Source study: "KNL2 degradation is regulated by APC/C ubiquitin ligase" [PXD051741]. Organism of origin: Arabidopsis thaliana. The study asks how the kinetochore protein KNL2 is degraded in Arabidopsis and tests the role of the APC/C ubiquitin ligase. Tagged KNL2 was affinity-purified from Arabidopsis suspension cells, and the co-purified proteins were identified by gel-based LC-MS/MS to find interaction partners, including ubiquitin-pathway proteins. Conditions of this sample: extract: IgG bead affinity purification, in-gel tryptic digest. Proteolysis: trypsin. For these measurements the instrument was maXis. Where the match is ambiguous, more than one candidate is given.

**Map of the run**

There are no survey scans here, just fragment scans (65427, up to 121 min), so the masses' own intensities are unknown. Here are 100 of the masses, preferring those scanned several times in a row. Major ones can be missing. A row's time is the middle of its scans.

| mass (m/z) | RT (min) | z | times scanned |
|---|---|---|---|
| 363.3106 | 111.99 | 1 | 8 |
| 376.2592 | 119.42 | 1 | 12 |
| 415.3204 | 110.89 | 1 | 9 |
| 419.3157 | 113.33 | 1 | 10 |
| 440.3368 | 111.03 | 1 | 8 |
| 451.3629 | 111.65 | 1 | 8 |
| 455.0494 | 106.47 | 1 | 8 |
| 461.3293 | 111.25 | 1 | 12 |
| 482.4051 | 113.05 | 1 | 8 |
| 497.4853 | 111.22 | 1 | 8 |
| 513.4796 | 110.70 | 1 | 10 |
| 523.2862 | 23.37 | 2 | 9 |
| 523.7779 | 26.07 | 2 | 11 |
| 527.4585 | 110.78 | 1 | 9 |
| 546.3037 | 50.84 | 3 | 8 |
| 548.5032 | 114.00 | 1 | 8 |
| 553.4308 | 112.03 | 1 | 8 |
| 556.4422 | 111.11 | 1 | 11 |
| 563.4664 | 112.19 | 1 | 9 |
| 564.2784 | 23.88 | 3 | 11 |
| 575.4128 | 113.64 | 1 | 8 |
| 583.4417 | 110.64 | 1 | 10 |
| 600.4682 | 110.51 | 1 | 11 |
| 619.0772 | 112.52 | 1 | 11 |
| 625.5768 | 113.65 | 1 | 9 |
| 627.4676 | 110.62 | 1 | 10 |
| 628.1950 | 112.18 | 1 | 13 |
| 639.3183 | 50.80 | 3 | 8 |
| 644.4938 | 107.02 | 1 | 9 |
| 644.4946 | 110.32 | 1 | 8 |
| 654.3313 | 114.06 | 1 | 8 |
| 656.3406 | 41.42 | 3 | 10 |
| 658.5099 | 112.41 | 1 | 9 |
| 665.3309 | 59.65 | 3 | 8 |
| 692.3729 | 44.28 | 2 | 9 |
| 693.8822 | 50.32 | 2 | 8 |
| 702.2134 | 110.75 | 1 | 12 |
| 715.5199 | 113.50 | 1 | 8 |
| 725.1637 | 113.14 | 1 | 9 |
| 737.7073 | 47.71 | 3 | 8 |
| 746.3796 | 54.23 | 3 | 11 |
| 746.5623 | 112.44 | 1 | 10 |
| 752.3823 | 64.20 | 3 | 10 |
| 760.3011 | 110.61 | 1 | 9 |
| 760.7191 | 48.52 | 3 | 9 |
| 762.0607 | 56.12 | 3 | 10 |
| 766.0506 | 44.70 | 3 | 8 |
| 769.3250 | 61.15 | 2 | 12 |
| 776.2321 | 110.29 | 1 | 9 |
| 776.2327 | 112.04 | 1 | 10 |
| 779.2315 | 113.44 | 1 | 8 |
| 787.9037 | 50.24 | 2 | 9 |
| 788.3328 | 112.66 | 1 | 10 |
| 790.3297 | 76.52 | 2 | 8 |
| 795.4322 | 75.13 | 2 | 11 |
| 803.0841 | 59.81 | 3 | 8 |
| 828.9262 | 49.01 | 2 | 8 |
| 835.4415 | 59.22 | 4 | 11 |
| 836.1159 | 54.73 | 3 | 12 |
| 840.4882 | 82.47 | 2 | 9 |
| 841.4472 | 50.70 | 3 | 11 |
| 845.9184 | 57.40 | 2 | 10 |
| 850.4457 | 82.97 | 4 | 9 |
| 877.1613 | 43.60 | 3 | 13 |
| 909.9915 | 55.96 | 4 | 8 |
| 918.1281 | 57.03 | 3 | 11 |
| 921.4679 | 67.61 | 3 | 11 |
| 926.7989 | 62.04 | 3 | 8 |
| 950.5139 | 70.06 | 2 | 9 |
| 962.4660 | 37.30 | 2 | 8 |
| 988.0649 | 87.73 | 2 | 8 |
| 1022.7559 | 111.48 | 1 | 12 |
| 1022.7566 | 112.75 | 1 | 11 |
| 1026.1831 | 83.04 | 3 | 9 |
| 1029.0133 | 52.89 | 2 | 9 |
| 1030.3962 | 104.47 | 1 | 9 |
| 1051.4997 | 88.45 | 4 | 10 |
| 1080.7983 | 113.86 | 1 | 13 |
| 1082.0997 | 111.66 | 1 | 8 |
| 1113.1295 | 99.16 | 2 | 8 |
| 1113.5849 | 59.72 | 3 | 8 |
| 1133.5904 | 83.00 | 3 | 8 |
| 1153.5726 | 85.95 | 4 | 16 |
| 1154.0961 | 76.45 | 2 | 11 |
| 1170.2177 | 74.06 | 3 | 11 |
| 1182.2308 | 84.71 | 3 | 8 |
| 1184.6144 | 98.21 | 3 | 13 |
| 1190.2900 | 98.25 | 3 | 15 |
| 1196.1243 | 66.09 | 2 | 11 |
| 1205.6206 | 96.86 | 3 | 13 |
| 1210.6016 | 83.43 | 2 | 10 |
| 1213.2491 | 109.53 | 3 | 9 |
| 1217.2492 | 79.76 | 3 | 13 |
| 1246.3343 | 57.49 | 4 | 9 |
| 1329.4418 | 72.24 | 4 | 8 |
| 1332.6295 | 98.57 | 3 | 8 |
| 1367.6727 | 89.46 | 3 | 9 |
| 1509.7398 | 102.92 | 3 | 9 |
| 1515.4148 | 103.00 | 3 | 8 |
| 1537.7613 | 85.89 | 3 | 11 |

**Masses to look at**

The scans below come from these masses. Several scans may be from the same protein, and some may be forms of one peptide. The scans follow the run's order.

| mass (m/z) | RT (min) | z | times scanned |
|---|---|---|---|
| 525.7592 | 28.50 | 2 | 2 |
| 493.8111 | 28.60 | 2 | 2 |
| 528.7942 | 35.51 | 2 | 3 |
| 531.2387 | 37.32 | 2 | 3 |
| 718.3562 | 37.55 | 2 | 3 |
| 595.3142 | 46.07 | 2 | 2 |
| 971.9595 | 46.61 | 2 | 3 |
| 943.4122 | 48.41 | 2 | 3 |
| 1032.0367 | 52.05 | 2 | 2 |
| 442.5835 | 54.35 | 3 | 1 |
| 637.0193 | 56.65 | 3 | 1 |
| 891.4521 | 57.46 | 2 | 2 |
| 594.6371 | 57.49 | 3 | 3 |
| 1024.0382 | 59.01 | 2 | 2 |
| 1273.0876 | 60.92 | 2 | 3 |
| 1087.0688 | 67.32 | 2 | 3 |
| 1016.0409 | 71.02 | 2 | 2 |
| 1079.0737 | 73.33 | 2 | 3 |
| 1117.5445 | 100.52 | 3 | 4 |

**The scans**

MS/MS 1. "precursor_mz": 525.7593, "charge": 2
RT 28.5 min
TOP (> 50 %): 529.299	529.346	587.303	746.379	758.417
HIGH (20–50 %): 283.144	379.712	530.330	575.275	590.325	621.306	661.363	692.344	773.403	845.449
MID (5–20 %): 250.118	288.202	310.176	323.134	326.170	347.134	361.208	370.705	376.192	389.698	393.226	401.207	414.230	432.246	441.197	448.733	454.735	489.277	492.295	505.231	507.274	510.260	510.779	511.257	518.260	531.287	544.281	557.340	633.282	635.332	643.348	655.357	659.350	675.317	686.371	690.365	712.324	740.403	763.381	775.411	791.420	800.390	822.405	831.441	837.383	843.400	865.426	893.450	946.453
Peptide: NYSVPEVDK (prob. 0.90)
Source protein: Ubiquitin-activating enzyme E1 2 (UBA2, P92974)
Peaks accounted for: a2 (250.118); b3-H2O (347.134); y3 (361.208); y5 (587.303); y6 (686.371); y7 (773.403)

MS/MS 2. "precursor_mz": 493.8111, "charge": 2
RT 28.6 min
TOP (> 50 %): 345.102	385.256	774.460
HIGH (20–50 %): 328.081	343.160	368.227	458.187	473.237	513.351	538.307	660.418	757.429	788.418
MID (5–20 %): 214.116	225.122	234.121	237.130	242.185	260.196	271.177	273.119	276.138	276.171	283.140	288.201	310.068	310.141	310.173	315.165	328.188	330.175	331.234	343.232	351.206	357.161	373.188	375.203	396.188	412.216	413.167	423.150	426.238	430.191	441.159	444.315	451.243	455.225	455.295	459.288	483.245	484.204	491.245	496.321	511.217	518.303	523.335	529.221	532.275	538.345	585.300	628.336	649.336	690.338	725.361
Peptide: VLNFKPLR (prob. 0.99)
Source protein: Ubiquitin-activating enzyme E1 2 (UBA2, P92974)
Peaks accounted for: y2-NH3 (271.177); y2 (288.201); b3-NH3 (310.173); y3-NH3 (368.227); int LNF (375.203); y3 (385.256); y4-NH3 (496.321); y4 (513.351); y5 (660.418); y6-NH3 (757.429); y6 (774.460)
Probably mixed in: TVDNDLALK (2+), giving y2 (260.196); y3 (331.234); b4 (430.191); y4 (444.315); y7 (788.418)

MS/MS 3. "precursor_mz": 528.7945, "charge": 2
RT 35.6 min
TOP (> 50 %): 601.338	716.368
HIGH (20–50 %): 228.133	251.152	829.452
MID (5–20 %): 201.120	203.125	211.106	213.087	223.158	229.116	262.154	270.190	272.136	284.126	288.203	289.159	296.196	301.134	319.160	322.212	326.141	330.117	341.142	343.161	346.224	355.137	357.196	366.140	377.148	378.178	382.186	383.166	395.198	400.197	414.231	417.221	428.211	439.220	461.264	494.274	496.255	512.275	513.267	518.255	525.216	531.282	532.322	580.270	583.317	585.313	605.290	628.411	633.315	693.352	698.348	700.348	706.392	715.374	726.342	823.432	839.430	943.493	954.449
Peptide: LNIDALQNR (prob. 0.95)
Source protein: Ubiquitin-activating enzyme E1 2 (UBA2, P92974)
Peaks accounted for: b2-NH3 (211.106); b2 (228.133); int ID (229.116); y2-NH3 (272.136); y2 (289.159); int NID (343.161); y3-NH3 (400.197); y3 (417.221); int DALQ (428.211); b4-NH3 (439.220); y5 (601.338); y6-H2O (698.348); y6 (716.368); y7 (829.452); y8 (943.493)

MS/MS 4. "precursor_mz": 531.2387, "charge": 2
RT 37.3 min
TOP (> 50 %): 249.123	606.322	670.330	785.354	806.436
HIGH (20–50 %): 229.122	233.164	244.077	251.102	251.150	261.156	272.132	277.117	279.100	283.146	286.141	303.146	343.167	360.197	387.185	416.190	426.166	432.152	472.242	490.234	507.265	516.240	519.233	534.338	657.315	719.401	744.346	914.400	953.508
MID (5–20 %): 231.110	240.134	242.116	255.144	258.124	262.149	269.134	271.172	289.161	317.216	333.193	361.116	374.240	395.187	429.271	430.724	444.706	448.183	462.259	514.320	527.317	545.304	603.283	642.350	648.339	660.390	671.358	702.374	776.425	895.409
Peptide: FEDYFANR (prob. 0.99)
Source protein: Ubiquitin-activating enzyme E1 2 (UBA2, P92974)
Peaks accounted for: a2 (249.123); y2-NH3 (272.132); b2 (277.117); y2 (289.161); y3-NH3 (343.167); y3 (360.197); int DYF (426.166); y4-NH3 (490.234); y4 (507.265); y5 (670.330); y6 (785.354); y7 (914.400)

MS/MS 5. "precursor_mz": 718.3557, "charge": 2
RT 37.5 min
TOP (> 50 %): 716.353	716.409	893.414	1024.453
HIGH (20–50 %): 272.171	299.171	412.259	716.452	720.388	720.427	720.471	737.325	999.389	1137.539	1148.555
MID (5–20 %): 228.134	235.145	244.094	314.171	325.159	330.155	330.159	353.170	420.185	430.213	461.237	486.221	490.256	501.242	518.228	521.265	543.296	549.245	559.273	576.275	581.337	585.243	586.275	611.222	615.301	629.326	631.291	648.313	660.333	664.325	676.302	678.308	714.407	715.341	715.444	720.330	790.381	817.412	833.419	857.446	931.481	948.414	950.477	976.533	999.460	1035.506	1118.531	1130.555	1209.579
Peptide: NLALMGVSC(cam)GTQGK (prob. 0.90)
Source protein: Ubiquitin-activating enzyme E1 2 (UBA2, P92974)
Peaks accounted for: b2 (228.134); b3 (299.171); b4 (412.259); y5 (490.256); b5 (543.296); y7 (737.325); y9 (893.414); y10 (1024.453); y11 (1137.539)

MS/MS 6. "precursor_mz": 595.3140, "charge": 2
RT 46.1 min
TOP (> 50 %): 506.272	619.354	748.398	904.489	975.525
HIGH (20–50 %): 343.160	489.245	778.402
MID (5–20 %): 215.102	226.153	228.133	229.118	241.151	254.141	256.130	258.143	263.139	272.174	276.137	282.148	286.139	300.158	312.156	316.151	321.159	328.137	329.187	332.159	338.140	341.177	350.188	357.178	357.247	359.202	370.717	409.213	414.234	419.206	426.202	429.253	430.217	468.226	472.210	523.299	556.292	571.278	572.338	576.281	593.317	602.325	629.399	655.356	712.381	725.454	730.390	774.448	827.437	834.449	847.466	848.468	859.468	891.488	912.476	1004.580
Peptide: DVAGVELPAYR (prob. 0.99)
Source protein: Ubiquitin-activating enzyme E1 2 (UBA2, P92974)
Peaks accounted for: b2 (215.102); int VAG (228.133); int VE (229.118); a3 (258.143); b3 (286.139); y2-NH3 (321.159); int PAY (332.159); b4 (343.160); int AGVE (357.178); y4-NH3 (489.245); y4 (506.272); y5-NH3 (602.325); y5 (619.354); y6-H2O (730.390); y6 (748.398); y7 (847.466); y8 (904.489); y9 (975.525)

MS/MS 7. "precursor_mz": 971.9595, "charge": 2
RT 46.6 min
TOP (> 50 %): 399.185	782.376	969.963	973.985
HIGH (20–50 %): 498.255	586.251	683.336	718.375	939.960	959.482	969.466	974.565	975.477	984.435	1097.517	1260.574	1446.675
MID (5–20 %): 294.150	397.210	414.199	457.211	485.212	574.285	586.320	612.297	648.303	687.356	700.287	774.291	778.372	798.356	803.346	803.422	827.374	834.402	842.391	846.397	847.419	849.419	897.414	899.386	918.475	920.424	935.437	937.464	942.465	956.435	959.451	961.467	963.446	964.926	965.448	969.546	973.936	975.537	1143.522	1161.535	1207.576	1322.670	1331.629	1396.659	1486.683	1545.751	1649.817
Peptide: TPAEVNAYLSDPVEYM(ox)K (prob. 0.99)
Source protein: Ubiquitin-activating enzyme E1 2 (UBA2, P92974)
Peaks accounted for: y2 (294.150); int PAEV (397.210); b4 (399.185); int AEVN (414.199); y3 (457.211); b5 (498.255); y4 (586.251); b6 (612.297); b7 (683.336); y6-CH4SO (718.375); y6 (782.376); b8 (846.397); y7 (897.414); p-CH4SO++ (939.960); b9-NH3 (942.465); b9 (959.482); p-NH3++ (963.446); y8 (984.435); y9 (1097.517); b11-H2O (1143.522); b11 (1161.535); y10 (1260.574); y11 (1331.629); b14 (1486.683)

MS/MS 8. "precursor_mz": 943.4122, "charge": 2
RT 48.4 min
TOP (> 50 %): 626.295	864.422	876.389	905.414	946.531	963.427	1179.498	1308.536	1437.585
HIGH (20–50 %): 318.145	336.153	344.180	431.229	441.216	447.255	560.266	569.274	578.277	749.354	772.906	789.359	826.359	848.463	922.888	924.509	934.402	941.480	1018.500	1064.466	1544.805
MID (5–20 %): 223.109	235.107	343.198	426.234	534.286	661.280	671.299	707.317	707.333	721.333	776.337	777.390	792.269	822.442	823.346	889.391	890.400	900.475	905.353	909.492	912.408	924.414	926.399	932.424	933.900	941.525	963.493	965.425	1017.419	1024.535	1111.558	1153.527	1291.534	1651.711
Peptide: SFTLEEDTSSYGQYMK (prob. 0.99)
Source protein: Ubiquitin-activating enzyme E1 2 (UBA2, P92974)
Peaks accounted for: b2 (235.107); b3-H2O (318.145); b3 (336.153); int TLE (344.180); b4-H2O (431.229); y3 (441.216); b5-H2O (560.266); y4 (569.274); b5 (578.277); y5 (626.295); b6 (707.317); y6 (789.359); y14++ (826.359); y7 (876.389); p-H2O++ (934.402); y8 (963.427); y9 (1064.466); y10 (1179.498); y11 (1308.536); y12 (1437.585); y14 (1651.711)

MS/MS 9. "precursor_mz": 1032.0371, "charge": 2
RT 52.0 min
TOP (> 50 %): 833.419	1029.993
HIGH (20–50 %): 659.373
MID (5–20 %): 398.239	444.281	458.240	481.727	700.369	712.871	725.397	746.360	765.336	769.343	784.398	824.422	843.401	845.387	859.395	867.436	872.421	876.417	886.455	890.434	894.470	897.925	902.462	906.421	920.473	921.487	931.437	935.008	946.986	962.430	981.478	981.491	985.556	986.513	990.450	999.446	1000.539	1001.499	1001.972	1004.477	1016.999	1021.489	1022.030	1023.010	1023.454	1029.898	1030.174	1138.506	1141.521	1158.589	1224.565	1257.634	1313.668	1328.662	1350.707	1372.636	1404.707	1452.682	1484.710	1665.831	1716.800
Peptide: AVLNPM(ox)AAM(ox)FGGIVGQEVVK (prob. 0.90)
Source protein: Ubiquitin-activating enzyme E1 2 (UBA2, P92974) (or a close relative)
Peaks accounted for: b4 (398.239); y6 (659.373); b8 (784.398); y16-H2O++ (824.422); y16++ (833.419); b9-CH4SO (867.436); y17++ (890.434); b9 (931.437); y18++ (946.986); y10 (985.556); y13 (1350.707); b14 (1404.707); y16 (1665.831)

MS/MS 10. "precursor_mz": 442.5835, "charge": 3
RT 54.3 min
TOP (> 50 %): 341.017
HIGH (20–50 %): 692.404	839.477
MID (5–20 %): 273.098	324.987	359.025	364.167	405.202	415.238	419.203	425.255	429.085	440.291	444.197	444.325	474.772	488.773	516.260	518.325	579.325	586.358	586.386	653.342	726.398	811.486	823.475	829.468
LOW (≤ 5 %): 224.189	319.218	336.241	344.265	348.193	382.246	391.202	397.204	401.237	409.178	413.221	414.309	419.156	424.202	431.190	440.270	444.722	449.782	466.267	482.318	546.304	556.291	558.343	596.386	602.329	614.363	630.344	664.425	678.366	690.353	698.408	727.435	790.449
Peptide: FDRPPLLHLAF (prob. 0.55)
Source protein: Ubiquitin-activating enzyme E1 2 (UBA2, P92974) (or a close relative), if the peptide is right
Peaks accounted for: a3 (391.202); b3 (419.203); b8++ (488.773); b4 (516.260); b6 (726.398); a7 (811.486); b7 (839.477)

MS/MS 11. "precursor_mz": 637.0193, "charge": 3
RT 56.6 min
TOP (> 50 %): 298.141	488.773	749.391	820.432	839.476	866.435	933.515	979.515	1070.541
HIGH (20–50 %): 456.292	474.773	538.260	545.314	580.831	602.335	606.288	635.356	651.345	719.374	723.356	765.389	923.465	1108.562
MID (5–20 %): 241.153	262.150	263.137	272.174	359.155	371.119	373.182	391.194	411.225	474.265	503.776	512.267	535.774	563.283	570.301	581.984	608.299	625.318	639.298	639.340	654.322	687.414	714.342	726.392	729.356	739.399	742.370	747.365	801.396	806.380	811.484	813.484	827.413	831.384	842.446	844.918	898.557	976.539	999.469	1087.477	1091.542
Peptide: FDRPPLLHLAFQALDR (prob. 0.90)
Source protein: Ubiquitin-activating enzyme E1 2 (UBA2, P92974)
Peaks accounted for: y4 (474.265); b8++ (488.773); b9++ (545.314); b10++ (580.831); b6 (726.392); y6 (749.391); a7 (811.484); y7 (820.432); b7 (839.476); y8 (933.515); b8 (976.539)
Probably mixed in: TVFGFLGEC(cam)LK (2+), giving y5 (606.288); y6 (719.374); y8 (923.465); y9 (1070.541)

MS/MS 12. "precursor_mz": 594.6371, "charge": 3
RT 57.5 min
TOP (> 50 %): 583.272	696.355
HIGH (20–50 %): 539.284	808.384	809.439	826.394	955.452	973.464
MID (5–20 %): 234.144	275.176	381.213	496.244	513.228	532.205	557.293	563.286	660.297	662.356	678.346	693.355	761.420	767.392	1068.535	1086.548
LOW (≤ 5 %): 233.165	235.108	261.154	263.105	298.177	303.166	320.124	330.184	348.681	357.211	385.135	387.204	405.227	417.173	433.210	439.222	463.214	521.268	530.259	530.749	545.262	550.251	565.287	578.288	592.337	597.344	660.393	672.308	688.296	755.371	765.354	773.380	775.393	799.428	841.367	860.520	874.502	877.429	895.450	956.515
Peptide: EALKDPGDFLLSDFSK (prob. 0.99)
Source protein: Ubiquitin-activating enzyme E1 2 (UBA2, P92974)
Peaks accounted for: y2 (234.144); int FS (235.108); int GDF (320.124); y6++ (348.681); int LKD (357.211); y3 (381.213); int DPGD (385.135); y7++ (405.227); int GDFL (433.210); y4 (496.244); int PGDFL (530.259); b5-H2O (539.284); b5 (557.293); y5 (583.272); y6-H2O (678.346); b7-H2O (693.355); y6 (696.355); b8-H2O (808.384); y7 (809.439); b8 (826.394); b9-H2O (955.452); y8 (956.515); b9 (973.464); b10-H2O (1068.535); b10 (1086.548)

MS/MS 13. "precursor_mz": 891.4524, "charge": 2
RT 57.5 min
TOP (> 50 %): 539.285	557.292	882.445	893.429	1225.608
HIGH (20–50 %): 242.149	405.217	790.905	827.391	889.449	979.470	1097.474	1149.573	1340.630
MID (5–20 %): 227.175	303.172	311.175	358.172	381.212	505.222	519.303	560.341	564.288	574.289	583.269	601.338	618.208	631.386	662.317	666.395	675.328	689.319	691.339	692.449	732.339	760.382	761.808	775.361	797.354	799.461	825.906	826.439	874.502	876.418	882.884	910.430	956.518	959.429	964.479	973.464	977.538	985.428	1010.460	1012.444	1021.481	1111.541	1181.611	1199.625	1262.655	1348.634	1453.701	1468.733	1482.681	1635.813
Same neutral mass as scan 12, at another charge and at about the same time. Recurring here: that scan's b5, b9, y3, y5 and y8.
Peptide: EALKDPGDFLLSDFSK (prob. 0.99)
Source protein: Ubiquitin-activating enzyme E1 2 (UBA2, P92974)
Peaks accounted for: int LL (227.175); y3 (381.212); b5-H2O (539.285); b5 (557.292); y5 (583.269); y12-NH3++ (662.317); p-H2O++ (882.445); y8 (956.518); b9 (973.464); y10-NH3 (1111.541); b11-H2O (1181.611); b11 (1199.625); y11 (1225.608); y12 (1340.630); y13 (1468.733); b15 (1635.813)

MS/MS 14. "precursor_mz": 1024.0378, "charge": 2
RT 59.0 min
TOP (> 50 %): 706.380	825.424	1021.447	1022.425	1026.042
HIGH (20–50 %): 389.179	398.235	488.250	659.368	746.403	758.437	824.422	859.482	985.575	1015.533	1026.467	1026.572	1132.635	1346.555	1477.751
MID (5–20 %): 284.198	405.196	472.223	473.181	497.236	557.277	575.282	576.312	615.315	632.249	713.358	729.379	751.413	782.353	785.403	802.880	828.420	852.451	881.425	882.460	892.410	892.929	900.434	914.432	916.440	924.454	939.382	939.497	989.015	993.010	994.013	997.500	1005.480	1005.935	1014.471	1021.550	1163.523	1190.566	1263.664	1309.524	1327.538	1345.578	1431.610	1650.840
Against scan 9, the neutral mass is about 16.00 Da lighter. Recurring here: that scan's b4, y6 and y10. Shifted by that mass, divided by the ion's charge: that scan's y16++ to 825.424.
Peptide: AVLNPM(ox)AAMFGGIVGQEVVK (prob. 0.90)
Source protein: Ubiquitin-activating enzyme E1 2 (UBA2, P92974) (or a close relative)
Peaks accounted for: b3 (284.198); b4 (398.235); int LNPM(ox) (472.223); y6 (659.368); b7 (713.358); y7 (758.437); y16++ (825.424); y17++ (882.460); y10 (985.575); p-NH3++ (1015.533); y11 (1132.635); y12 (1263.664)

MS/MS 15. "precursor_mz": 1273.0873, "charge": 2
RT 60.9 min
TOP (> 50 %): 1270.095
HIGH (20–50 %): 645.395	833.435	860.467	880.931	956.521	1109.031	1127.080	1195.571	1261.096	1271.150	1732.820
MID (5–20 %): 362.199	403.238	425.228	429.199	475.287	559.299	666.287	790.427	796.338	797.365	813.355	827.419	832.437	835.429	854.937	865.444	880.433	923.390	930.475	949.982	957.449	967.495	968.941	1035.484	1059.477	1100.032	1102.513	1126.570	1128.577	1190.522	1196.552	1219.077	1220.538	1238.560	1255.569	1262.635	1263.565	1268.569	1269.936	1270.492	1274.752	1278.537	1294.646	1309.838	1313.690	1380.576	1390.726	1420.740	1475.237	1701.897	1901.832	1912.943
Peptide: QLC(cam)YTFPEDAATSTGAPFWSAPK (prob. 0.60)
Source protein: Ubiquitin-activating enzyme E1 2 (UBA2, P92974), if the peptide is right
Peaks accounted for: b5 (666.287); b6-NH3 (796.338); b6 (813.355); y7 (832.437); b11-H2O (1278.537); b12-NH3 (1380.576); y17 (1732.820)

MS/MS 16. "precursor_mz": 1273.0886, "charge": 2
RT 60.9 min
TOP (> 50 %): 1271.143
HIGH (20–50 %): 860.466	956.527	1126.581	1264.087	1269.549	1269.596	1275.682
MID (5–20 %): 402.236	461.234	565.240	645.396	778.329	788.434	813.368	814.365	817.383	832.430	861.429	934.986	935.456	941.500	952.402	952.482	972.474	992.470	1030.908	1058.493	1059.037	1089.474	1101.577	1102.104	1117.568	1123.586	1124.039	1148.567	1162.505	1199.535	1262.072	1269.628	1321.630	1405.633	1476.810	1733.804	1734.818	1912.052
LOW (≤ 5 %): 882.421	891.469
Peptide: QLC(cam)YTFPEDAATSTGAPFWSAPK (prob. 0.60)
Source protein: Ubiquitin-activating enzyme E1 2 (UBA2, P92974), if the peptide is right
Peaks accounted for: y4 (402.236); b4 (565.240); y7 (832.430); y11 (1148.567); p-H2O++ (1264.087)

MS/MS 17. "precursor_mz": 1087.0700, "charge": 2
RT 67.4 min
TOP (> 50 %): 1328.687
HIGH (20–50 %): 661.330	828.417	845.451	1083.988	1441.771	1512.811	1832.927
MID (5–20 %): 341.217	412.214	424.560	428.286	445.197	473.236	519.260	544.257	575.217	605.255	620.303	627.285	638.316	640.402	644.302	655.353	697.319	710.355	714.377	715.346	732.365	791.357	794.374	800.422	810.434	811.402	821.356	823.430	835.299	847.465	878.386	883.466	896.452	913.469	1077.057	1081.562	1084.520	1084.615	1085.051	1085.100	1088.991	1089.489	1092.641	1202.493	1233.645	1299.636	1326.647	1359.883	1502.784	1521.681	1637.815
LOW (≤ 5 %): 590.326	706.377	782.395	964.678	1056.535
Peptide: NTFANLALPLFSM(ox)AEPVPPK (prob. 0.60)
Source protein: Ubiquitin-activating enzyme E1 2 (UBA2, P92974), if the peptide is right
Peaks accounted for: y3 (341.217); b6-NH3 (644.302); b6 (661.330); b7-NH3 (715.346); b7 (732.365); b8-NH3 (828.417); b8 (845.451); y12 (1328.687); y13 (1441.771); y14 (1512.811); b17 (1832.927)

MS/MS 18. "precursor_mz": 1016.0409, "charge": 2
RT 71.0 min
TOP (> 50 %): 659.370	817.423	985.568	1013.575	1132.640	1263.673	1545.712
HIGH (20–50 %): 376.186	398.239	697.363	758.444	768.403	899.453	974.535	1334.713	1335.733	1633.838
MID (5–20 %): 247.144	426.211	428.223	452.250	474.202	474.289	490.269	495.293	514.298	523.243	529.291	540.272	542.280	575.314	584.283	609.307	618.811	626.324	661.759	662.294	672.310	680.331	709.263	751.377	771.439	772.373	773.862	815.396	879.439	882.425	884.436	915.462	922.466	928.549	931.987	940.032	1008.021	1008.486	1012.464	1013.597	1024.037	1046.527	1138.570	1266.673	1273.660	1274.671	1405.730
Relative to scan 14, this peptide measures about 15.99 Da lighter. Shared peaks include that scan's b4, y6, y7, y10, y11 and y12. Shifted by that mass, divided by the ion's charge: that scan's b7 to 697.363, y16++ to 817.423.
Peptide: AVLNPMAAMFGGIVGQEVVK (prob. 0.99)
Source protein: Ubiquitin-activating enzyme E1 2 (UBA2, P92974) (or a close relative)
Peaks accounted for: b4 (398.239); y4 (474.289); b5 (495.293); b6-NH3 (609.307); b6 (626.324); y6 (659.370); b7-NH3 (680.331); b7 (697.363); b8-NH3 (751.377); y7 (758.444); b8 (768.403); y16++ (817.423); b9-NH3 (882.425); b9 (899.453); y18-NH3++ (922.466); y9 (928.549); y10 (985.568); b10 (1046.527); y11 (1132.640); y12 (1263.673); b13 (1273.660); b13 iso1 (1274.671); y13 (1334.713); y14 (1405.730); y16 (1633.838)

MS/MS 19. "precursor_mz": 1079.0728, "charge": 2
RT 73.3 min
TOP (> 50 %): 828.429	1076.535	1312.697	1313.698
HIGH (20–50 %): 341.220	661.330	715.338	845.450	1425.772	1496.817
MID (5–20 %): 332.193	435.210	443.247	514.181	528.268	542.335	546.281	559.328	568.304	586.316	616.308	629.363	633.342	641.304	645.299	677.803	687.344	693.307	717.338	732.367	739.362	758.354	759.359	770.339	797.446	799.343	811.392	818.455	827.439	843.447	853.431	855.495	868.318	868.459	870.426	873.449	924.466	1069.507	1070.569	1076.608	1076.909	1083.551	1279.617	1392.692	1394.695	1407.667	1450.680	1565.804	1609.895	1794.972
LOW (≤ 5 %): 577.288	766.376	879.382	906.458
Peptide: NTFANLALPLFSMAEPVPPK (prob. 0.90)
Source protein: Ubiquitin-activating enzyme E1 2 (UBA2, P92974)
Peaks accounted for: y3 (341.220); b6 (661.330); b7-NH3 (715.338); b7 (732.367); b8-H2O (827.439); b8-NH3 (828.429); b8 (845.450); y8 (868.459); p-NH3++ (1070.569); y12 (1312.697); y13 (1425.772); y14 (1496.817); y15 (1609.895); y17 (1794.972)

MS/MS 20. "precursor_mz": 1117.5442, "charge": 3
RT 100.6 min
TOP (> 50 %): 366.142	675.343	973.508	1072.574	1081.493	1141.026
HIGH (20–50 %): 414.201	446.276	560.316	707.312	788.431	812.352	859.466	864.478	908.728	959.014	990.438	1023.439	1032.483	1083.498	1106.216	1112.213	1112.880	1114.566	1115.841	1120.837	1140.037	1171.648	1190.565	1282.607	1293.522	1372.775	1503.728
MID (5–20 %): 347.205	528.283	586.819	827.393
Peptide: VGPETENVFDDSFWENLTVVVNALDNVTAR (prob. 0.90)
Source protein: Ubiquitin-activating enzyme E1 2 (UBA2, P92974)
Peaks accounted for: y3 (347.205); int NALD (414.201); y4 (446.276); y10-NH3++ (528.283); y5 (560.316); y6 (675.343); y7 (788.431); y8 (859.466); y16++ (864.478); y9 (973.508); y10 (1072.574); y11 (1171.648)

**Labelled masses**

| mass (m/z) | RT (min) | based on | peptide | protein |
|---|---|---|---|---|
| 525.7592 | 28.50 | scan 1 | NYSVPEVDK | UBA2 |
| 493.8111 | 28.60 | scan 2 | VLNFKPLR | UBA2 |
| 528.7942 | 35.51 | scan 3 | LNIDALQNR | UBA2 |
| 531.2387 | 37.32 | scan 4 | FEDYFANR | UBA2 |
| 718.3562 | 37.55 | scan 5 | NLALMGVSC(cam)GTQGK | UBA2 |
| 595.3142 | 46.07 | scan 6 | DVAGVELPAYR | UBA2 |
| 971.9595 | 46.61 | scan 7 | TPAEVNAYLSDPVEYM(ox)K | UBA2 |
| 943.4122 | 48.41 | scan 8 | SFTLEEDTSSYGQYMK | UBA2 |
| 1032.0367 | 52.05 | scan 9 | AVLNPM(ox)AAM(ox)FGGIVGQEVVK | UBA2 (or a close relative) |
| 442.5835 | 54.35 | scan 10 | FDRPPLLHLAF (uncertain) | UBA2 (or a close relative), if the peptide is right |
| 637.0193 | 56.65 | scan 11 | FDRPPLLHLAFQALDR | UBA2 |
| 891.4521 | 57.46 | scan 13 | EALKDPGDFLLSDFSK | UBA2 |
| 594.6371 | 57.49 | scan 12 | EALKDPGDFLLSDFSK | UBA2 |
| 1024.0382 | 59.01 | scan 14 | AVLNPM(ox)AAMFGGIVGQEVVK | UBA2 (or a close relative) |
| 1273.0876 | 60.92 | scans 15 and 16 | QLC(cam)YTFPEDAATSTGAPFWSAPK (uncertain) | UBA2, if the peptide is right |
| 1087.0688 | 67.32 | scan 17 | NTFANLALPLFSM(ox)AEPVPPK (uncertain) | UBA2, if the peptide is right |
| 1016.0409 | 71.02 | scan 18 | AVLNPMAAMFGGIVGQEVVK | UBA2 (or a close relative) |
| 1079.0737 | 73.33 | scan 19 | NTFANLALPLFSMAEPVPPK | UBA2 |
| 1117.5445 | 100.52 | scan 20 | VGPETENVFDDSFWENLTVVVNALDNVTAR | UBA2 |

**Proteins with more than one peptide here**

- Scans 1, 2, 3, 4, 5, 6, 7, 8, 9, 11, 12, 13, 14, 18, 19 and 20: 13 peptides of Ubiquitin-activating enzyme E1 2 (UBA2, P92974). These scans cover residues 296-311, 323-362, 415-434, 507-520, 564-602, 680-696, 736-743, 900-908, 952-971 and 1040-1050 of its 1077 residues. 1 of the peptides could also come from a close relative. Scans 10, 15, 16 and 17 may belong here too.